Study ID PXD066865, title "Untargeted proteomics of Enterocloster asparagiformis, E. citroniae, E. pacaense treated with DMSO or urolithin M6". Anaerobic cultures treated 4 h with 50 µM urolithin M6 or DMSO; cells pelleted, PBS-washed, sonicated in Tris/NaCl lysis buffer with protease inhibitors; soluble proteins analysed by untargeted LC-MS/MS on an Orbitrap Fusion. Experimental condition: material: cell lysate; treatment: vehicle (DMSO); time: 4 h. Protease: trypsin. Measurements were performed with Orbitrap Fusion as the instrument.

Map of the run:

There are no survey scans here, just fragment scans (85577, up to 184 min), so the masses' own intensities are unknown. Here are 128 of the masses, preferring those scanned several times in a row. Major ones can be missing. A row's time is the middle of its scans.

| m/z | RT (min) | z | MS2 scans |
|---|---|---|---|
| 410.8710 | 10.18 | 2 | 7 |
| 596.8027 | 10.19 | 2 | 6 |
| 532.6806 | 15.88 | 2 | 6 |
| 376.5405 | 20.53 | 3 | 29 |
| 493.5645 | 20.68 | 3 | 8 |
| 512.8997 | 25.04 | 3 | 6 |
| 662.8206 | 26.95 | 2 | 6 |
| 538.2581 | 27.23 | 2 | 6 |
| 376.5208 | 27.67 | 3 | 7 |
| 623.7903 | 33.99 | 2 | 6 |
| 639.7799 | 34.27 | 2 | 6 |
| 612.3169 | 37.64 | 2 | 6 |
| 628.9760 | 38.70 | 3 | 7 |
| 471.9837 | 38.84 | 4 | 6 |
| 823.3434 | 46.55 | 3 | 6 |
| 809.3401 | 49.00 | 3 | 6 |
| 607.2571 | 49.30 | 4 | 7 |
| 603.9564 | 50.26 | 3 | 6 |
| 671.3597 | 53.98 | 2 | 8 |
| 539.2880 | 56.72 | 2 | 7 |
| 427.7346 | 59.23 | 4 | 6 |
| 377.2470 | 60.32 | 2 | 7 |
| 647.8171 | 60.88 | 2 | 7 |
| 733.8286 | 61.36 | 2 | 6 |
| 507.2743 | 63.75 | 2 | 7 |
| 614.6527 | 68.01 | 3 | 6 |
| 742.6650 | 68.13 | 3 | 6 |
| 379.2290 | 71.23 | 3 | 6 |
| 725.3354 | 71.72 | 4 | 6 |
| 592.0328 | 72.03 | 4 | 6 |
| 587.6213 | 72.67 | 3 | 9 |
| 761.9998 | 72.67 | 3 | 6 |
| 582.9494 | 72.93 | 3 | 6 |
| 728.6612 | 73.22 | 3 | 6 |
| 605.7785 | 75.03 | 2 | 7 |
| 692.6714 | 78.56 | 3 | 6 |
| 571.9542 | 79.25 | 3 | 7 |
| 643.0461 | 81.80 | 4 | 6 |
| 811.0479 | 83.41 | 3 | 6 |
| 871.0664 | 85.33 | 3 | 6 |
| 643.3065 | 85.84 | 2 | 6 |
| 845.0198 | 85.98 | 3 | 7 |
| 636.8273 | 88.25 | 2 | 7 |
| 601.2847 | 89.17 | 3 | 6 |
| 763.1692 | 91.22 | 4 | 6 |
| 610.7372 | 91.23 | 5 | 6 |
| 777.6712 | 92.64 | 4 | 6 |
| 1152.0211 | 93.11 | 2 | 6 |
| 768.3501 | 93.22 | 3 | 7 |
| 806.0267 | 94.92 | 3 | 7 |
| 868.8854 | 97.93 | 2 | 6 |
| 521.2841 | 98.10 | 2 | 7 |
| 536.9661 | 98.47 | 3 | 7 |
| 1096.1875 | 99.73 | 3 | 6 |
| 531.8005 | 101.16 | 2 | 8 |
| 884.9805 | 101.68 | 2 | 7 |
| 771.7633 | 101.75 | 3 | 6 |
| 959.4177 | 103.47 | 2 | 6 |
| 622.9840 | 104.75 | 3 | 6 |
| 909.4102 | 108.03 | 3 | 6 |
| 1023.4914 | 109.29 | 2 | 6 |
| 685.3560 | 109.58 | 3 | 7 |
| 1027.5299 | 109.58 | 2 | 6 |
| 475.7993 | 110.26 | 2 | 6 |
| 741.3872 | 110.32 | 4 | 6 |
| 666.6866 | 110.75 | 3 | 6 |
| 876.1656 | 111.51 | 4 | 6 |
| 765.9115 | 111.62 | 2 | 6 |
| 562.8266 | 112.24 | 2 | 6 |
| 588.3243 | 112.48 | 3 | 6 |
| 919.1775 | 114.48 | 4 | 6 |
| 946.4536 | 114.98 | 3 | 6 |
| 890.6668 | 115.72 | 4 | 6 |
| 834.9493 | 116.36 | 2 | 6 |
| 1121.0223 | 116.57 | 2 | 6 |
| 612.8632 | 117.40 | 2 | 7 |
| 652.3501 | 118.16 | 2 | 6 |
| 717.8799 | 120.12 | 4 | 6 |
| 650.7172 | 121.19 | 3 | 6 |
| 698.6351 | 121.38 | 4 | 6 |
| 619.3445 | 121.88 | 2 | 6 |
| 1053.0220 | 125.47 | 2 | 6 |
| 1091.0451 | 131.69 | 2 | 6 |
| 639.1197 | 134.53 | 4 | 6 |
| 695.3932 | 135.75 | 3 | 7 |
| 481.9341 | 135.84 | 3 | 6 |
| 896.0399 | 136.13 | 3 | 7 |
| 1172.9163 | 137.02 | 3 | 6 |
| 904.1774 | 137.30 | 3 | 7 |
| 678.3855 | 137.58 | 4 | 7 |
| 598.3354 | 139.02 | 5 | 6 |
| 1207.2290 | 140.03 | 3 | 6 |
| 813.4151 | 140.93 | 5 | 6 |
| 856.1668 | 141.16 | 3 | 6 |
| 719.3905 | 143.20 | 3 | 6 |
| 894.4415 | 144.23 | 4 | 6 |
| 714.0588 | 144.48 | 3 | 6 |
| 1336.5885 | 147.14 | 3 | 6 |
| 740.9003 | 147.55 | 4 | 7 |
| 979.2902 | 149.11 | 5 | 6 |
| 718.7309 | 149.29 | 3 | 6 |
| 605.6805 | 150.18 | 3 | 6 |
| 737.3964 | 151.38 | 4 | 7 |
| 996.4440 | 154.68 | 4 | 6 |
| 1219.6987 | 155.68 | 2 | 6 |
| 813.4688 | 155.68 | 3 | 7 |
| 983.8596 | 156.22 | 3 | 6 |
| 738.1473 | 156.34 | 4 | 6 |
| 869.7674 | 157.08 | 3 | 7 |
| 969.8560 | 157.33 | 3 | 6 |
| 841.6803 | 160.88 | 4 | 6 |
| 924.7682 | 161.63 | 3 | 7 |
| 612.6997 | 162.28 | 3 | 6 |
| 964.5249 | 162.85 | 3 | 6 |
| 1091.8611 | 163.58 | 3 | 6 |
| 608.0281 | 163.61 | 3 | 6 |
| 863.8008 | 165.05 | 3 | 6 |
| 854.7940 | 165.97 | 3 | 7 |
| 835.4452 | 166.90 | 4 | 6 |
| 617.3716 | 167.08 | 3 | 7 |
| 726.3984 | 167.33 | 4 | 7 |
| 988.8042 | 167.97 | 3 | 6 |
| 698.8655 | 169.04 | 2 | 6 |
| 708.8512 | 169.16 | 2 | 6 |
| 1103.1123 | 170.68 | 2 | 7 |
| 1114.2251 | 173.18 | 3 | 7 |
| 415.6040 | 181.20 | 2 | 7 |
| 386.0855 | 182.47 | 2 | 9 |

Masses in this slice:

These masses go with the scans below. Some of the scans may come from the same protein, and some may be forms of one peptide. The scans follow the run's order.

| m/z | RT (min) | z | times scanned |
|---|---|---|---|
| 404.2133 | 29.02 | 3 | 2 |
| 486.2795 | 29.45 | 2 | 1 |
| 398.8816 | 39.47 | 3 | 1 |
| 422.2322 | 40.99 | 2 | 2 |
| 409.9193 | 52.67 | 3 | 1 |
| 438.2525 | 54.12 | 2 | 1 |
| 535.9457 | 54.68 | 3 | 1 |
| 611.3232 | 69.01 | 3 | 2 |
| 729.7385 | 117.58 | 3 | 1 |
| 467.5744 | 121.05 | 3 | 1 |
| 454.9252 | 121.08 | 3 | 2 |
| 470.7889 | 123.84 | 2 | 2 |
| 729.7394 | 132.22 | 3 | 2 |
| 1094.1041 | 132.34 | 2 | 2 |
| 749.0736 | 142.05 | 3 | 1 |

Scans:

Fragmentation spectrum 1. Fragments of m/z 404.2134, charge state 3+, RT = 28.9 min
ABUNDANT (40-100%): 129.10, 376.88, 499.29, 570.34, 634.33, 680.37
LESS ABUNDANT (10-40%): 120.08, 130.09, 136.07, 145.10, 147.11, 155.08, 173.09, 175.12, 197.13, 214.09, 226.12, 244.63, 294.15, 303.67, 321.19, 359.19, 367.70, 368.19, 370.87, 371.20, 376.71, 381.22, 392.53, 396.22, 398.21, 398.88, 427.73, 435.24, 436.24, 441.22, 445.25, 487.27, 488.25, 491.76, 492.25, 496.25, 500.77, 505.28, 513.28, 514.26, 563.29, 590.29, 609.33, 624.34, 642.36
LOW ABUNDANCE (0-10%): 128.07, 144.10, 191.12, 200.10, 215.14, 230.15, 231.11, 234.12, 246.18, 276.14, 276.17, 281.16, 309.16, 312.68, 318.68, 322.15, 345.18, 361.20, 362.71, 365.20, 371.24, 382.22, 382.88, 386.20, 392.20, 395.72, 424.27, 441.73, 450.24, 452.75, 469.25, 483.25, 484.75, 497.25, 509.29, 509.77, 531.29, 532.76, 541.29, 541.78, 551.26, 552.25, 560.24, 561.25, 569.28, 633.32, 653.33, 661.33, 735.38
Identified fragments: 147.11 -> y1+, 294.15 -> y2+, 441.22 -> y3+, 569.28 -> y4+, 484.75 -> y7++, 541.29 -> y8++, 361.20 -> y8+++, 514.26 -> b4+, 642.36 -> b5+, 532.76 -> b8++, 129.10 -> y1-H2O+, 130.09 -> y1-NH3+, 230.15 -> y2-CH4SO+, 276.14 -> y2-H2O+, 505.28 -> y4-CH4SO+, 551.26 -> y4-H2O+, 552.25 -> y4-NH3+, 452.75 -> y7-CH4SO++, 381.22 -> b3-H2O+, 191.12 -> b3-H2O++, 496.25 -> b4-H2O+, 624.34 -> b5-H2O+, 312.68 -> b5-H2O++, 376.71 -> b6-H2O++, 450.24 -> b7-H2O++, 215.14 -> a2+, 371.24 -> a3+, 382.88 -> parent-CH4SO+++, 398.21 -> parent-H2O+++, 120.08 -> F immonium
Candidate: ELRDKQFM(+15.99)K
How sure: 0.99
Source protein: Large ribosomal subunit protein uL14 (rplN, A0A3E2V8F0, Enterocloster citroniae)

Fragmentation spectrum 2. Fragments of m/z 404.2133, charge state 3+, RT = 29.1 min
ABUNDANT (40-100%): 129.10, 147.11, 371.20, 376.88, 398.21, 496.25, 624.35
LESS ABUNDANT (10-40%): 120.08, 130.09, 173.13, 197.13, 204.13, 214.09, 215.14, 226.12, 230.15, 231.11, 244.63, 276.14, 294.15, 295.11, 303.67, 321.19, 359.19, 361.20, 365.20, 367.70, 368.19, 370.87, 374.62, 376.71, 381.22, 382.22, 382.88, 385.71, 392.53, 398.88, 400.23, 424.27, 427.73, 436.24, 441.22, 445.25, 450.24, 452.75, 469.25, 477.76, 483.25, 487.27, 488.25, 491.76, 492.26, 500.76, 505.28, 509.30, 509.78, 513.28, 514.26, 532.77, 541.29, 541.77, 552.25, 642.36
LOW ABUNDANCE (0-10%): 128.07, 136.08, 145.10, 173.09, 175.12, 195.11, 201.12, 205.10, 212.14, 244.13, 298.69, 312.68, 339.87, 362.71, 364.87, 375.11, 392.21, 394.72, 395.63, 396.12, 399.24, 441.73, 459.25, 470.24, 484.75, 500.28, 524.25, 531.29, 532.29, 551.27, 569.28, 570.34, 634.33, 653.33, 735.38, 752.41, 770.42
Same precursor as scan 1 and at about the same time. Recurring here: that scan's b8++, y1+, y2+, y3+, y4+, y7++, y8++ and y8+++.
Identified fragments: 147.11 -> y1+, 294.15 -> y2+, 441.22 -> y3+, 569.28 -> y4+, 484.75 -> y7++, 541.29 -> y8++, 361.20 -> y8+++, 399.24 -> b3+, 514.26 -> b4+, 642.36 -> b5+, 770.42 -> b6+, 385.71 -> b6++, 459.25 -> b7++, 532.77 -> b8++, 129.10 -> y1-H2O+, 130.09 -> y1-NH3+, 230.15 -> y2-CH4SO+, 276.14 -> y2-H2O+, 505.28 -> y4-CH4SO+, 551.27 -> y4-H2O+, 552.25 -> y4-NH3+, 452.75 -> y7-CH4SO++, 509.30 -> y8-CH4SO++, 532.29 -> y8-H2O++, 381.22 -> b3-H2O+, 496.25 -> b4-H2O+, 624.35 -> b5-H2O+, 312.68 -> b5-H2O++, 752.41 -> b6-H2O+, 376.71 -> b6-H2O++, 450.24 -> b7-H2O++, 524.25 -> b8-NH3++, 215.14 -> a2+, 382.88 -> parent-CH4SO+++, 398.21 -> parent-H2O+++, 400.23 -> internal RDK, 120.08 -> F immonium
Candidate: ELRDKQFM(+15.99)K
How sure: 0.99
Source protein: Large ribosomal subunit protein uL14 (rplN, A0A3E2V8F0, Enterocloster citroniae)

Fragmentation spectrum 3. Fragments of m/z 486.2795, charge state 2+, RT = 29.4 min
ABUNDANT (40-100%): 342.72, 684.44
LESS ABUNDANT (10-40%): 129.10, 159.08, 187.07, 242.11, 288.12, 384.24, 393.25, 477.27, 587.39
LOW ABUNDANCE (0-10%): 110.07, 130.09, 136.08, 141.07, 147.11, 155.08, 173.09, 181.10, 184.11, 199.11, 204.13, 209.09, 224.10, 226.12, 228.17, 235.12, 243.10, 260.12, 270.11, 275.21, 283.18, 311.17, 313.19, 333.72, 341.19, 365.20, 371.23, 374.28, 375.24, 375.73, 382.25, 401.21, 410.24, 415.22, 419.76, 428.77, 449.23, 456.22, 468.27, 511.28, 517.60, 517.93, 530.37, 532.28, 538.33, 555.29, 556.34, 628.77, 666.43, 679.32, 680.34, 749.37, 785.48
Identified fragments: 147.11 -> y1+, 275.21 -> y2+, 374.28 -> y3+, 530.37 -> y5+, 587.39 -> y6+, 684.44 -> y7+, 342.72 -> y7++, 785.48 -> y8+, 393.25 -> y8++, 428.77 -> y9++, 187.07 -> b2+, 288.12 -> b3+, 129.10 -> y1-H2O+, 130.09 -> y1-NH3+, 384.24 -> y8-H2O++, 419.76 -> y9-H2O++, 270.11 -> b3-H2O+, 159.08 -> a2+, 260.12 -> a3+, 477.27 -> parent-H2O++, 155.08 -> internal PG, 173.09 -> internal AT, 181.10 -> internal TP-H2O, 199.11 -> internal TP, 228.17 -> internal VK, 311.17 -> internal PGGV, 313.19 -> internal GGVV, 410.24 -> internal PGGVV, 538.33 -> internal PGGVVK
Candidate: DATPGGVVKK
How sure: 0.99
Source protein: Large ribosomal subunit protein uL14 (rplN, A0A3E2V8F0, Enterocloster citroniae)

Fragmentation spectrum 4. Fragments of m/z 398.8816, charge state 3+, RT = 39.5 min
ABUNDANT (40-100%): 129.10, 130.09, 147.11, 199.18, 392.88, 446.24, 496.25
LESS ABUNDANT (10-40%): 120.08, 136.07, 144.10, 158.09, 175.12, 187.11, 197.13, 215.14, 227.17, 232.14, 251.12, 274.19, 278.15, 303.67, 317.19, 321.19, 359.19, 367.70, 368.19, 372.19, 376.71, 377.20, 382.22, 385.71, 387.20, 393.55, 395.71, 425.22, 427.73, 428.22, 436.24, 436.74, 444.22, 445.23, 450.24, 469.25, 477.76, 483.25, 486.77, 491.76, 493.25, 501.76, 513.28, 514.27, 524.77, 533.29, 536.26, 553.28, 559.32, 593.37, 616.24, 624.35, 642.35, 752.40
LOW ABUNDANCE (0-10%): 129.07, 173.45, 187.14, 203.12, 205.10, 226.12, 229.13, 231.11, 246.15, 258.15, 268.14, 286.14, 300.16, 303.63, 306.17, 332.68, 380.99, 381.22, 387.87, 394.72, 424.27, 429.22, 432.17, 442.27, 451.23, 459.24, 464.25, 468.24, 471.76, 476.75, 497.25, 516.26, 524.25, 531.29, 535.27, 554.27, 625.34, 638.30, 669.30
Relative to scan 2, this peptide measures about 16.00 Da lighter. Recurring here: that scan's b4+, b5+, b6++, b7++ and y1+. Shifted by that mass, divided by the ion's charge: that scan's b8++ to 524.77, y2+ to 278.15, y3+ to 425.22, y4+ to 553.28, y7++ to 476.75.
Identified fragments: 147.11 -> y1+, 278.15 -> y2+, 425.22 -> y3+, 553.28 -> y4+, 476.75 -> y7++, 533.29 -> y8++, 514.27 -> b4+, 642.35 -> b5+, 385.71 -> b6++, 459.24 -> b7++, 524.77 -> b8++, 129.10 -> y1-H2O+, 130.09 -> y1-NH3+, 535.27 -> y4-H2O+, 536.26 -> y4-NH3+, 332.68 -> y5-NH3++, 468.24 -> y7-NH3++, 381.22 -> b3-H2O+, 496.25 -> b4-H2O+, 624.35 -> b5-H2O+, 625.34 -> b5-NH3+, 752.40 -> b6-H2O+, 376.71 -> b6-H2O++, 377.20 -> b6-NH3++, 450.24 -> b7-H2O++, 516.26 -> b8-NH3++, 215.14 -> a2+, 392.88 -> parent-H2O+++, 372.19 -> internal DKQ, 120.08 -> F immonium
Candidate: ELRDKQFMK
How sure: 0.99
Source protein: Large ribosomal subunit protein uL14 (rplN, A0A3E2V8F0, Enterocloster citroniae)

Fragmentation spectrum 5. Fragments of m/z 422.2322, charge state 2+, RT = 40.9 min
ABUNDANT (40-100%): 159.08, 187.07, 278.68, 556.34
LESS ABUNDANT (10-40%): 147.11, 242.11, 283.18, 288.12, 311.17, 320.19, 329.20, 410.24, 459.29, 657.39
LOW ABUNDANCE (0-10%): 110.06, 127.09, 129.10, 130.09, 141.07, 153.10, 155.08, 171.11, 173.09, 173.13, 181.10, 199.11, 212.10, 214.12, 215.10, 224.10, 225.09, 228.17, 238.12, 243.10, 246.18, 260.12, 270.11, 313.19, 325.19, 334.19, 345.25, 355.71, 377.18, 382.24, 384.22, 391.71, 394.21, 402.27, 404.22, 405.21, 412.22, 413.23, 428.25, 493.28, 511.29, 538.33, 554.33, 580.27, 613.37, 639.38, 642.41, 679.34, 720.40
Compared with scan 3, this peptide measures about 128.09 Da lighter. The peaks in common include that scan's b2+, b3+ and y1+. Shifted by that mass, divided by the ion's charge: that scan's y3+ to 246.18 (y2+ here), y5+ to 402.27 (y4+ here), y6+ to 459.29 (y5+ here), y7+ to 556.34 (y6+ here), y7++ to 278.68 (y6++ here).
Identified fragments: 147.11 -> y1+, 246.18 -> y2+, 345.25 -> y3+, 402.27 -> y4+, 459.29 -> y5+, 556.34 -> y6+, 278.68 -> y6++, 657.39 -> y7+, 329.20 -> y7++, 187.07 -> b2+, 288.12 -> b3+, 129.10 -> y1-H2O+, 130.09 -> y1-NH3+, 228.17 -> y2-H2O+, 639.38 -> y7-H2O+, 320.19 -> y7-H2O++, 355.71 -> y8-H2O++, 270.11 -> b3-H2O+, 580.27 -> b7-H2O+, 679.34 -> b8-H2O+, 159.08 -> a2+, 260.12 -> a3+, 413.23 -> parent-H2O++, 127.09 -> internal PG-CO, 155.08 -> internal PG, 171.11 -> internal TP-CO, 173.09 -> internal AT, 181.10 -> internal TP-H2O, 199.11 -> internal TP, 212.10 -> internal PGG, 214.12 -> internal GGV, 311.17 -> internal PGGV, 313.19 -> internal GGVV, 410.24 -> internal PGGVV
Candidate: DATPGGVVK
How sure: 0.99
Source protein: Large ribosomal subunit protein uL14 (rplN, A0A3E2V8F0, Enterocloster citroniae)

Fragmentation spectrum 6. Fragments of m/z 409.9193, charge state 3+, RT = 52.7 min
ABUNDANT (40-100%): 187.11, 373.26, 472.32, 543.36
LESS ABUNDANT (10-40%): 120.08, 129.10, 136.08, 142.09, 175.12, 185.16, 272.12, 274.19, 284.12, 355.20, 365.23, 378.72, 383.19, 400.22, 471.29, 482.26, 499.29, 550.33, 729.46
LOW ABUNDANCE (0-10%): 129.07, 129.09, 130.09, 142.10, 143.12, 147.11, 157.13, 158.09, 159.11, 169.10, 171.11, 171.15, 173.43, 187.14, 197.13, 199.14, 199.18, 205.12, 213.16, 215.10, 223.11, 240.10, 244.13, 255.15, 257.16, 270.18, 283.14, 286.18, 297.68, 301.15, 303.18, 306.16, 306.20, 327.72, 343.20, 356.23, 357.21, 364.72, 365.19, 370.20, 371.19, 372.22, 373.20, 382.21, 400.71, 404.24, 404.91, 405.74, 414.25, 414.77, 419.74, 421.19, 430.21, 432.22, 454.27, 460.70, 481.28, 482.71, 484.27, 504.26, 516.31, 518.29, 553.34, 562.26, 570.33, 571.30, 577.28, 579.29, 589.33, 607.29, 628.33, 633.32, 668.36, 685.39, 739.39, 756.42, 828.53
Identified fragments: 175.12 -> y1+, 274.19 -> y2+, 373.26 -> y3+, 472.32 -> y4+, 543.36 -> y5+, 729.46 -> y6+, 365.23 -> y6++, 828.53 -> y7+, 414.77 -> y7++, 550.33 -> y10++, 301.15 -> b3+, 400.22 -> b4+, 499.29 -> b5+, 685.39 -> b6+, 756.42 -> b7+, 378.72 -> b7++, 158.09 -> y1-NH3+, 257.16 -> y2-NH3+, 356.23 -> y3-NH3+, 169.10 -> b2-NH3+, 283.14 -> b3-H2O+, 284.12 -> b3-NH3+, 382.21 -> b4-H2O+, 383.19 -> b4-NH3+, 481.28 -> b5-H2O+, 482.26 -> b5-NH3+, 668.36 -> b6-NH3+, 739.39 -> b7-NH3+, 370.20 -> b7-NH3++, 419.74 -> b8-NH3++, 372.22 -> a4+, 471.29 -> a5+, 404.24 -> parent-NH3+++, 143.12 -> internal AV-CO, 171.11 -> internal AV, 171.15 -> internal VV-CO, 187.11 -> internal DV-CO, 199.14 -> internal VV, 215.10 -> internal DV, 270.18 -> internal AVV, 272.12 -> internal GDV, 286.18 -> internal VK(+58.01), 357.21 -> internal VK(+58.01)A, 371.19 -> internal GDVV
Candidate: KGDVVK(+58.01)AVVVR
How sure: 0.75
Could also be: anything else [0.25]
Source protein: Large ribosomal subunit protein uL14 (rplN, A0A3E2V8F0, Enterocloster citroniae), if the peptide is right

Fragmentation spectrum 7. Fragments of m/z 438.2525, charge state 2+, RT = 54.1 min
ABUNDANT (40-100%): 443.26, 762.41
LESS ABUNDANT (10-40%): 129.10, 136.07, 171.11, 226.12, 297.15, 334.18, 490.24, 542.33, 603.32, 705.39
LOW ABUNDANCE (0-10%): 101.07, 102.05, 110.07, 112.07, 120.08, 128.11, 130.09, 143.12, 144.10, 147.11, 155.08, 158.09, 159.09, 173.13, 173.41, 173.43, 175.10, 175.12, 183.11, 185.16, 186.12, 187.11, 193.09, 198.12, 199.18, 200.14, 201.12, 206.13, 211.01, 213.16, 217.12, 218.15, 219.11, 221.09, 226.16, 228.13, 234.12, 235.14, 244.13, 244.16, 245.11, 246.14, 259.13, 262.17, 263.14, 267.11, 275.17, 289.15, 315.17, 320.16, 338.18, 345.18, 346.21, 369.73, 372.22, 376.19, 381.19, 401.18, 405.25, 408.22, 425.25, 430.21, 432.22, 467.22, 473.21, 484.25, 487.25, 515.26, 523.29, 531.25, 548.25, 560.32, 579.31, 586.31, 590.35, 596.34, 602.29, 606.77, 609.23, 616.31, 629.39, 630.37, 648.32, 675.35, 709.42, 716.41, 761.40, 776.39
Identified fragments: 147.11 -> y1+, 218.15 -> y2+, 346.21 -> y3+, 443.26 -> y4+, 542.33 -> y5+, 705.39 -> y6+, 762.41 -> y7+, 171.11 -> b2+, 334.18 -> b3+, 129.10 -> y1-H2O+, 130.09 -> y1-NH3+, 200.14 -> y2-H2O+, 201.12 -> y2-NH3+, 425.25 -> y4-H2O+, 143.12 -> a2+, 193.09 -> internal GY-CO, 198.12 -> internal PQ-CO, 221.09 -> internal GY, 226.12 -> internal PQ, 235.14 -> internal YV-CO, 263.14 -> internal YV, 297.15 -> internal PQA, 320.16 -> internal GYV, 101.07 -> Q immonium, 136.07 -> Y immonium
Candidate: IGYVPQAK
How sure: 0.99
Source protein: Iron complex transport system ATP-binding protein (ABID13_002047, A0ABV2FWL1, Enterocloster citroniae)

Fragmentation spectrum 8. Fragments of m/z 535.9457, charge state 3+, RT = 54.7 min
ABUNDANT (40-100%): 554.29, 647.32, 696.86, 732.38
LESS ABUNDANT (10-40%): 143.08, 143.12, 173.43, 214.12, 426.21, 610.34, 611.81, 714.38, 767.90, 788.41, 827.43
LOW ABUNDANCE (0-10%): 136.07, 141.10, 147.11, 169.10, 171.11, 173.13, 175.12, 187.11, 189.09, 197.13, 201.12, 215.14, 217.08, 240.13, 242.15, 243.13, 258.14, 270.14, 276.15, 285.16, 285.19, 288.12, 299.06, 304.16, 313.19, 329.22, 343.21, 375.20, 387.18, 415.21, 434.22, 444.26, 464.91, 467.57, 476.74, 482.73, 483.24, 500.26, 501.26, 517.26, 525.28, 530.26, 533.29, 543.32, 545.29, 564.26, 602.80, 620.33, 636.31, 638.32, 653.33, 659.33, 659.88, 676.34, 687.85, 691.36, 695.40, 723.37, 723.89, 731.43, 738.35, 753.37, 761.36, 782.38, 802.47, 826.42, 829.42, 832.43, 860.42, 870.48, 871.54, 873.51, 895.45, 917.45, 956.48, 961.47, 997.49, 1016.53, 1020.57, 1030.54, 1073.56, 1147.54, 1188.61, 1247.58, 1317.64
Identified fragments: 147.11 -> y1+, 276.15 -> y2+, 434.22 -> y4+, 533.29 -> y5+, 620.33 -> y6+, 691.36 -> y7+, 788.41 -> y8+, 554.29 -> y10++, 611.81 -> y11++, 647.32 -> y12++, 696.86 -> y13++, 464.91 -> y13+++, 732.38 -> y14++, 767.90 -> y15++, 143.08 -> b2+, 214.12 -> b3+, 313.19 -> b4+, 258.14 -> y2-H2O+, 545.29 -> y10-H2O++, 602.80 -> y11-H2O++, 638.32 -> y12-H2O++, 687.85 -> y13-H2O++, 723.37 -> y14-H2O++, 285.19 -> a4+, 141.10 -> internal PA-CO, 143.12 -> internal AV-CO, 169.10 -> internal PA, 171.11 -> internal AV, 187.11 -> internal SV, 242.15 -> internal AAV, 288.12 -> internal GTE, 387.18 -> internal VGTE, 136.07 -> Y immonium
Candidate: AAAVADYRPASVGTEK
How sure: 0.99
Source protein: Coenzyme A biosynthesis bifunctional protein CoaBC (coaBC, A0A3E2VFM8, Enterocloster citroniae)

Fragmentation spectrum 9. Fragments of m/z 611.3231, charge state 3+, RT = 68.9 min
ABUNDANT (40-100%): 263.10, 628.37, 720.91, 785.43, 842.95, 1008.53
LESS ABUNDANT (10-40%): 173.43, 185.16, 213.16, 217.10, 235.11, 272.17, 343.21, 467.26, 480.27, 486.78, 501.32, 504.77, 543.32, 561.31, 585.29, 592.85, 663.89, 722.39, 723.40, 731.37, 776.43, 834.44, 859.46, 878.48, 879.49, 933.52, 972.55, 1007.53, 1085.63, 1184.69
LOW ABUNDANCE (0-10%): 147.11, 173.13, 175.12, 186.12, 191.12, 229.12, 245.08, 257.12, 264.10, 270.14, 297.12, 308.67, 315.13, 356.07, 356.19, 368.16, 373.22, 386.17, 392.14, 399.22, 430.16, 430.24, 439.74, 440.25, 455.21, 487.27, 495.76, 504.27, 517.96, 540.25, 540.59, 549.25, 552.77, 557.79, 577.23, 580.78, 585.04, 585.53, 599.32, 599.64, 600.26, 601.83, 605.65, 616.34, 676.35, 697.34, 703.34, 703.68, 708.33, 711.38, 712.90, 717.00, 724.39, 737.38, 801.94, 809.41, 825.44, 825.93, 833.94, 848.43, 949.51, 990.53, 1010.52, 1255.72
Identified fragments: 175.12 -> y1+, 272.17 -> y2+, 373.22 -> y3+, 501.32 -> y4+, 616.34 -> y5+, 308.67 -> y5++, 731.37 -> y6+, 859.46 -> y7+, 430.24 -> y7++, 972.55 -> y8+, 486.78 -> y8++, 1085.63 -> y9+, 543.32 -> y9++, 1184.69 -> y10+, 592.85 -> y10++, 1255.72 -> y11+, 628.37 -> y11++, 663.89 -> y12++, 720.91 -> y13++, 785.43 -> y14++, 842.95 -> y15++, 263.10 -> b2+, 392.14 -> b3+, 577.23 -> b5+, 356.19 -> y3-NH3+, 599.32 -> y5-NH3+, 776.43 -> y14-H2O++, 833.94 -> y15-H2O++, 834.44 -> y15-NH3++, 235.11 -> a2+, 605.65 -> parent-NH3+++, 185.16 -> internal VI-CO, 213.16 -> internal VI, 245.08 -> internal DE, 257.12 -> internal NAA, 297.12 -> internal ENA-H2O, 315.13 -> internal ENA, 386.17 -> internal ENAA
Candidate: FDENAAVIIKDDKTPR
How sure: 0.99
Source protein: Large ribosomal subunit protein uL14 (rplN, A0A3E2V8F0, Enterocloster citroniae)

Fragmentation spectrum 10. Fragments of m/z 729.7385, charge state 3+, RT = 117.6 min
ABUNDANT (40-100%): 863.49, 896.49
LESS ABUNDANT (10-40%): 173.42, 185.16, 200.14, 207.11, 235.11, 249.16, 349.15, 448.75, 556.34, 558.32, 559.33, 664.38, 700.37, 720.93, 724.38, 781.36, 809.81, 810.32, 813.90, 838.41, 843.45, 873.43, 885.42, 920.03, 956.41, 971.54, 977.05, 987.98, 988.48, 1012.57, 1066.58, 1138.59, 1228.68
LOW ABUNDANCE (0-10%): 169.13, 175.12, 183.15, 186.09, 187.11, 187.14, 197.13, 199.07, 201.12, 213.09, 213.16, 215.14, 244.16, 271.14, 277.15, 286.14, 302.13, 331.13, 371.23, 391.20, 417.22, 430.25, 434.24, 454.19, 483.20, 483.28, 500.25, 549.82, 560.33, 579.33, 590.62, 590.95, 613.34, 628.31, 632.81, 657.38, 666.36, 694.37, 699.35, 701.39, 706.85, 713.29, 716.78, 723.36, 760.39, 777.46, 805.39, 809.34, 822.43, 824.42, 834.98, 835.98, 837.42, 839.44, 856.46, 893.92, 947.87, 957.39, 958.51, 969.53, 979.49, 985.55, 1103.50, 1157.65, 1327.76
Identified fragments: 556.34 -> y6+, 657.38 -> y7+, 843.45 -> y9+, 971.54 -> y10+, 1157.65 -> y12+, 579.33 -> y12++, 1228.68 -> y13+, 1327.76 -> y14+, 664.38 -> y14++, 720.93 -> y15++, 777.46 -> y16++, 834.98 -> y17++, 863.49 -> y18++, 920.03 -> y19++, 977.05 -> y20++, 1012.57 -> y21++, 235.11 -> b2+, 349.15 -> b3+, 856.46 -> b17-NH3++, 207.11 -> a2+, 286.14 -> internal IGD, 371.23 -> internal IVAS
Candidate: YANIGDIIVASVKDATPGGVVK
How sure: 0.99
Source protein: Large ribosomal subunit protein uL14 (rplN, A0A3E2V8F0, Enterocloster citroniae)

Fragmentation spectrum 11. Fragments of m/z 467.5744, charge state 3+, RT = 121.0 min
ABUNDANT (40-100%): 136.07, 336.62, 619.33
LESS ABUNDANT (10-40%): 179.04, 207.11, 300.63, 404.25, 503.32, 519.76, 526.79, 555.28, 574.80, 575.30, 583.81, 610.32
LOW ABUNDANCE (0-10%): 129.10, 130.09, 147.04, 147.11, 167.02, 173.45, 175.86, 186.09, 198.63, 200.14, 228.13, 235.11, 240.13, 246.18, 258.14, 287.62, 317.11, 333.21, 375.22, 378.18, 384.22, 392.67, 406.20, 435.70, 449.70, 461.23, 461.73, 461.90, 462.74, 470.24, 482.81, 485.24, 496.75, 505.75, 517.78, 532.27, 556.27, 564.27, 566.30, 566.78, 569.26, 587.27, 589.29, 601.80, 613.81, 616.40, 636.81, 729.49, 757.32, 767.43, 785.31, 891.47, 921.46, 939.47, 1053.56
Relative to scan 10, this peptide measures about 786.49 Da lighter. Shared peaks include scan 10's b2+. Shifted by that mass, divided by the ion's charge: scan 10's y18++ to 470.24 (y9++ here), y19++ to 526.79 (y10++ here), y20++ to 583.81 (y11++ here), y21++ to 619.33 (y12++ here).
Identified fragments: 147.11 -> y1+, 246.18 -> y2+, 333.21 -> y3+, 404.25 -> y4+, 503.32 -> y5+, 616.40 -> y6+, 729.49 -> y7+, 939.47 -> y9+, 470.24 -> y9++, 526.79 -> y10++, 583.81 -> y11++, 619.33 -> y12++, 235.11 -> b2+, 785.31 -> b7+, 129.10 -> y1-H2O+, 130.09 -> y1-NH3+, 461.23 -> y9-H2O++, 461.73 -> y9-NH3++, 517.78 -> y10-H2O++, 574.80 -> y11-H2O++, 575.30 -> y11-NH3++, 610.32 -> y12-H2O++, 207.11 -> a2+, 757.32 -> a7+, 461.90 -> parent-NH3+++, 186.09 -> internal AN, 200.14 -> internal NI-CO, 228.13 -> internal NI, 136.07 -> Y immonium
Candidate: YANIGDIIVASVK + a calcium ion in place of two protons (+37.947 Da) (site open)
How sure: 0.90
Source protein: Large ribosomal subunit protein uL14 (rplN, A0A3E2V8F0, Enterocloster citroniae)

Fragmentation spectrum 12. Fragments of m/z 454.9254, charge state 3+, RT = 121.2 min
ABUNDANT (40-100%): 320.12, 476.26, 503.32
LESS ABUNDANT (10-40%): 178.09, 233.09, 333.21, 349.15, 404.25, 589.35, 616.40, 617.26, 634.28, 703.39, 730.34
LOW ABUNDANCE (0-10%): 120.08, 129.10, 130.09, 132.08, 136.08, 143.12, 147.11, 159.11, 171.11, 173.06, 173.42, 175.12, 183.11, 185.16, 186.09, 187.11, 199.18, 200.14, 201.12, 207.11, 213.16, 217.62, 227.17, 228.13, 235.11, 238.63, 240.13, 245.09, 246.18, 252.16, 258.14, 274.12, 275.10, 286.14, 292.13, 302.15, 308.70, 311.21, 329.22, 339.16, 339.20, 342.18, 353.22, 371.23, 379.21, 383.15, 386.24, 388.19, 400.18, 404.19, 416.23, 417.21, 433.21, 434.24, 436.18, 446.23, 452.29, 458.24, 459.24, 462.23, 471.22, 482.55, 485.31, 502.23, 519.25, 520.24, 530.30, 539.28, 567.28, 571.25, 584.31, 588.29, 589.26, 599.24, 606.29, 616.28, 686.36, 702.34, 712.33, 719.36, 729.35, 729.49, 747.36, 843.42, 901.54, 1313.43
Against scan 11, the neutral mass is about 37.95 Da lighter. Recurring here: scan 11's b2+, y1+, y2+, y3+, y4+, y5+, y6+ and y7+. Moved by the same mass: that scan's b7+ to 747.36, y9+ to 901.54.
Identified fragments: 147.11 -> y1+, 246.18 -> y2+, 333.21 -> y3+, 404.25 -> y4+, 503.32 -> y5+, 252.16 -> y5++, 616.40 -> y6+, 308.70 -> y6++, 729.49 -> y7+, 901.54 -> y9+, 235.11 -> b2+, 349.15 -> b3+, 462.23 -> b4+, 519.25 -> b5+, 634.28 -> b6+, 747.36 -> b7+, 129.10 -> y1-H2O+, 130.09 -> y1-NH3+, 386.24 -> y4-H2O+, 485.31 -> y5-H2O+, 502.23 -> b5-NH3+, 617.26 -> b6-NH3+, 729.35 -> b7-H2O+, 730.34 -> b7-NH3+, 843.42 -> b8-NH3+, 207.11 -> a2+, 434.24 -> a4+, 606.29 -> a6+, 240.13 -> internal VAS-H2O, 258.14 -> internal VAS, 286.14 -> internal IGD, 371.23 -> internal IVAS, 400.18 -> internal NIGD, 136.08 -> Y immonium
Candidate: YANIGDIIVASVK
How sure: 0.99
Source protein: Large ribosomal subunit protein uL14 (rplN, A0A3E2V8F0, Enterocloster citroniae)

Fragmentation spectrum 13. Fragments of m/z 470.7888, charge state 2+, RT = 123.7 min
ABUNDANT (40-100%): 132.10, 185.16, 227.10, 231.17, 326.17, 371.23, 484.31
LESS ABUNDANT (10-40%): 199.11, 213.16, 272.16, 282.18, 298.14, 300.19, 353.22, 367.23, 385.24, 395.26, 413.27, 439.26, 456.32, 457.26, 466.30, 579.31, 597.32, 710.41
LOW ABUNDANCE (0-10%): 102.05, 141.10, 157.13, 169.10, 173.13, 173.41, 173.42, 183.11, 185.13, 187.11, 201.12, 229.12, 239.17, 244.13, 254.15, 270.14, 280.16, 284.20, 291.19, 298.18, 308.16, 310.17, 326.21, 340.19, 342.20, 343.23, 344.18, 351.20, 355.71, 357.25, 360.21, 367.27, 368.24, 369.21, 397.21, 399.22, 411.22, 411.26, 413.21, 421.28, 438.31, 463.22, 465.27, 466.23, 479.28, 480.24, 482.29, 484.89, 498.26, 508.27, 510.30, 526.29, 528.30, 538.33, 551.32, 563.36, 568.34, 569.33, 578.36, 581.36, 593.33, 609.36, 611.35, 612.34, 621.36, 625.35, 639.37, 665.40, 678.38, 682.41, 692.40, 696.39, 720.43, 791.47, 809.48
Identified fragments: 132.10 -> y1+, 231.17 -> y2+, 360.21 -> y3+, 457.26 -> y4+, 528.30 -> y5+, 213.16 -> b2+, 300.19 -> b3+, 413.27 -> b4+, 484.31 -> b5+, 581.36 -> b6+, 710.41 -> b7+, 809.48 -> b8+, 342.20 -> y3-H2O+, 439.26 -> y4-H2O+, 510.30 -> y5-H2O+, 282.18 -> b3-H2O+, 395.26 -> b4-H2O+, 466.30 -> b5-H2O+, 563.36 -> b6-H2O+, 692.40 -> b7-H2O+, 791.47 -> b8-H2O+, 185.16 -> a2+, 456.32 -> a5+, 682.41 -> a7+, 141.10 -> internal AP-CO, 157.13 -> internal LA-CO, 169.10 -> internal AP, 173.13 -> internal SL-CO, 183.11 -> internal SL-H2O, 185.13 -> internal LA, 187.11 -> internal VS, 199.11 -> internal PE-CO, 201.12 -> internal SL, 227.10 -> internal PE, 229.12 -> internal EV, 254.15 -> internal SLA-H2O, 272.16 -> internal SLA, 298.14 -> internal APE, 308.16 -> internal PEV-H2O, 326.17 -> internal PEV, 369.21 -> internal SLAP, 371.23 -> internal VSLA, 397.21 -> internal APEV, 102.05 -> E immonium
Candidate: IVSLAPEVL
How sure: 0.99
Source protein: Large ribosomal subunit protein uL14 (rplN, A0A3E2V8F0, Enterocloster citroniae)

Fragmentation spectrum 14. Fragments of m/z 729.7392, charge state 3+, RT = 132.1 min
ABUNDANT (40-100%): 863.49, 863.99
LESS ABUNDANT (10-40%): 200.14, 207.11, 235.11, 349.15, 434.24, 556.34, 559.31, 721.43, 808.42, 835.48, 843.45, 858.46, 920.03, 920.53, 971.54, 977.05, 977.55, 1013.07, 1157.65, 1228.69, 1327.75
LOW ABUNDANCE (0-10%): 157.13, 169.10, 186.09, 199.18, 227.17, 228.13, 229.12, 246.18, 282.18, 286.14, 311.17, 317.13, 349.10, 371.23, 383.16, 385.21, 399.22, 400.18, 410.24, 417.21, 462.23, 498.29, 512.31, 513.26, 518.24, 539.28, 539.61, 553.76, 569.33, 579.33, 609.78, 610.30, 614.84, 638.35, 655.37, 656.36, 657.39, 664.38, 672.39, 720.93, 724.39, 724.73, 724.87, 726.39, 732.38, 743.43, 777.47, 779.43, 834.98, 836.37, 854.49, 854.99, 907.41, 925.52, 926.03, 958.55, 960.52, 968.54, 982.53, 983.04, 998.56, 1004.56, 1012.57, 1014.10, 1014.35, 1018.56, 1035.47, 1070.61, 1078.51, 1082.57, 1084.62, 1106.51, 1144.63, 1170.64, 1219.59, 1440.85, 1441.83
The same precursor as scan 10, but 15 min later. Shared peaks include that scan's y14++, y15++, y16++, y17++, y18++, y19++, y20++ and y21++.
Identified fragments: 246.18 -> y2+, 556.34 -> y6+, 657.39 -> y7+, 843.45 -> y9+, 971.54 -> y10+, 1070.61 -> y11+, 1157.65 -> y12+, 579.33 -> y12++, 1228.69 -> y13+, 614.84 -> y13++, 1327.75 -> y14+, 664.38 -> y14++, 1440.85 -> y15+, 720.93 -> y15++, 777.47 -> y16++, 834.98 -> y17++, 863.49 -> y18++, 920.03 -> y19++, 977.05 -> y20++, 1012.57 -> y21++, 235.11 -> b2+, 349.15 -> b3+, 462.23 -> b4+, 655.37 -> y14-H2O++, 854.49 -> y18-H2O++, 854.99 -> y18-NH3++, 968.54 -> y20-NH3++, 207.11 -> a2+, 434.24 -> a4+, 186.09 -> internal AN, 199.18 -> internal II-CO, 200.14 -> internal NI-CO, 227.17 -> internal II, 228.13 -> internal NI, 229.12 -> internal DI, 286.14 -> internal IGD, 311.17 -> internal PGGV, 371.23 -> internal IVAS, 399.22 -> internal IGDI, 400.18 -> internal NIGD, 410.24 -> internal PGGVV, 721.43 -> y15++ 13C, 835.48 -> y17++ 13C, 863.99 -> y18++ 13C, 920.53 -> y19++ 13C, 977.55 -> y20++ 13C, 1013.07 -> y21++ 13C
Candidate: YANIGDIIVASVKDATPGGVVK
How sure: 0.99
Source protein: Large ribosomal subunit protein uL14 (rplN, A0A3E2V8F0, Enterocloster citroniae)

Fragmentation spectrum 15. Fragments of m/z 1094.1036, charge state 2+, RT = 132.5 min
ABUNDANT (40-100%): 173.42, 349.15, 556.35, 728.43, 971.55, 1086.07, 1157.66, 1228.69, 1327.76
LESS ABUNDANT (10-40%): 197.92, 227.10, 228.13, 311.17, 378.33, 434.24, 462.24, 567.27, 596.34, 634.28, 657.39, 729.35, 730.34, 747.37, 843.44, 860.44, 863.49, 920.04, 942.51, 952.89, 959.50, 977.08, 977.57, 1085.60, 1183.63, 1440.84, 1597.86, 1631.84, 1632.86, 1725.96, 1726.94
Same neutral mass as scan 10, at another charge, but 15 min later. The peaks in common include that scan's y6+, y7+, y10+, y12+, y13+, y14+, y18++ and y19++.
Identified fragments: 556.35 -> y6+, 657.39 -> y7+, 728.43 -> y8+, 971.55 -> y10+, 1157.66 -> y12+, 1228.69 -> y13+, 1327.76 -> y14+, 1440.84 -> y15+, 1725.96 -> y18+, 863.49 -> y18++, 920.04 -> y19++, 349.15 -> b3+, 462.24 -> b4+, 634.28 -> b6+, 747.37 -> b7+, 860.44 -> b8+, 959.50 -> b9+, 1631.84 -> b16+, 729.35 -> b7-H2O+, 730.34 -> b7-NH3+, 843.44 -> b8-NH3+, 942.51 -> b9-NH3+, 434.24 -> a4+, 1085.60 -> parent-NH3++, 228.13 -> internal NI, 311.17 -> internal PGGV
Candidate: YANIGDIIVASVKDATPGGVVK
How sure: 0.99
Source protein: Large ribosomal subunit protein uL14 (rplN, A0A3E2V8F0, Enterocloster citroniae)

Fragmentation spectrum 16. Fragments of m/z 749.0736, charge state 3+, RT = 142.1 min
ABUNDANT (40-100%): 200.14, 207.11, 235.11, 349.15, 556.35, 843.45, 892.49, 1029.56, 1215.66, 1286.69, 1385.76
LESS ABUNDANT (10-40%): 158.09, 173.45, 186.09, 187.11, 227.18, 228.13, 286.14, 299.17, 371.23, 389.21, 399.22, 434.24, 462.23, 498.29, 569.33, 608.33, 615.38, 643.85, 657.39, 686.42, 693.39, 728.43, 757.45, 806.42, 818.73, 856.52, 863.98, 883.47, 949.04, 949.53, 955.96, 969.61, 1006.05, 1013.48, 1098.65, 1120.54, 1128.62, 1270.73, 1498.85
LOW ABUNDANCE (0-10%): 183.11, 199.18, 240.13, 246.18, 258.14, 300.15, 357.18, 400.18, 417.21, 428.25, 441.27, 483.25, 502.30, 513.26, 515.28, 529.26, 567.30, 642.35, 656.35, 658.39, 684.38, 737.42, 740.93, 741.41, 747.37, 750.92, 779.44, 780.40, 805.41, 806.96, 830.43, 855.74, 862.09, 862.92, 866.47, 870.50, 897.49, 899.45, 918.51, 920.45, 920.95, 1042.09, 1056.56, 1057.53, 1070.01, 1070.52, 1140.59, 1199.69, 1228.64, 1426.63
Compared with scan 14, the neutral mass is about 58.00 Da heavier. Recurring here: that scan's b2+, b3+, b4+, y2+, y6+, y7+ and y9+. Shifted by that mass, divided by the ion's charge: that scan's y10+ to 1029.56, y11+ to 1128.62, y12+ to 1215.66, y12++ to 608.33, y13+ to 1286.69.
Identified fragments: 246.18 -> y2+, 556.35 -> y6+, 657.39 -> y7+, 728.43 -> y8+, 843.45 -> y9+, 1029.56 -> y10+, 515.28 -> y10++, 1128.62 -> y11+, 1215.66 -> y12+, 608.33 -> y12++, 1286.69 -> y13+, 643.85 -> y13++, 1385.76 -> y14+, 693.39 -> y14++, 1498.85 -> y15+, 863.98 -> y17++, 892.49 -> y18++, 949.04 -> y19++, 1006.05 -> y20++, 235.11 -> b2+, 349.15 -> b3+, 462.23 -> b4+, 747.37 -> b7+, 684.38 -> y14-H2O++, 740.93 -> y15-H2O++, 741.41 -> y15-NH3++, 207.11 -> a2+, 434.24 -> a4+, 158.09 -> internal AN-CO, 186.09 -> internal AN, 187.11 -> internal SV, 199.18 -> internal II-CO, 200.14 -> internal NI-CO, 227.18 -> internal II, 228.13 -> internal NI, 240.13 -> internal VAS-H2O, 258.14 -> internal VAS, 286.14 -> internal IGD, 299.17 -> internal ANI, 371.23 -> internal IVAS, 399.22 -> internal IGDI, 400.18 -> internal NIGD, 441.27 -> internal DIIV
Candidate: YANIGDIIVASVK(+58.01)DATPGGVVK
How sure: 0.75
Could also be: anything else [0.25]
Source protein: Large ribosomal subunit protein uL14 (rplN, A0A3E2V8F0, Enterocloster citroniae), if the peptide is right

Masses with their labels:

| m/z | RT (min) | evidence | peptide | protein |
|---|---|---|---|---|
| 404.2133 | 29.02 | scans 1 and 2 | ELRDKQFM(+15.99)K | rplN |
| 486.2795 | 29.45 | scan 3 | DATPGGVVKK | rplN |
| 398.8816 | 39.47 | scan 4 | ELRDKQFMK | rplN |
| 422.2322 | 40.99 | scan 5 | DATPGGVVK | rplN |
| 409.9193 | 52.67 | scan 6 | KGDVVK(+58.01)AVVVR (uncertain) | rplN, if the peptide is right |
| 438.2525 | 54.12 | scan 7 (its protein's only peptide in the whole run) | IGYVPQAK | Iron complex transport system ATP-binding protein (A0ABV2FWL1) (rests on one peptide) |
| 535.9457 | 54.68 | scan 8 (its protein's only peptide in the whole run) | AAAVADYRPASVGTEK | coaBC (rests on one peptide) |
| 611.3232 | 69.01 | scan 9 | FDENAAVIIKDDKTPR | rplN |
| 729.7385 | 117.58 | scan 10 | YANIGDIIVASVKDATPGGVVK | rplN |
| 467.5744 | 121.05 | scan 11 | YANIGDIIVASVK with a calcium ion in place of two protons (+37.947 Da); the site is not settled | rplN |
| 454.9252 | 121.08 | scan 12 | YANIGDIIVASVK | rplN |
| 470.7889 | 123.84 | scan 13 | IVSLAPEVL | rplN |
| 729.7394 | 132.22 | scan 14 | YANIGDIIVASVKDATPGGVVK | rplN |
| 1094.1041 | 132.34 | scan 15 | YANIGDIIVASVKDATPGGVVK | rplN |
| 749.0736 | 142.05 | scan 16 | YANIGDIIVASVK(+58.01)DATPGGVVK (uncertain) | rplN, if the peptide is right |

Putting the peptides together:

- Scans 1, 2, 3, 4, 5, 9, 10, 11, 12, 13, 14 and 15: 7 peptides of Large ribosomal subunit protein uL14 (rplN, A0A3E2V8F0, Enterocloster citroniae). These scans cover residues 32-54, 79-94 and 105-122 of its 122 residues. Scans 6 and 16 may belong here too.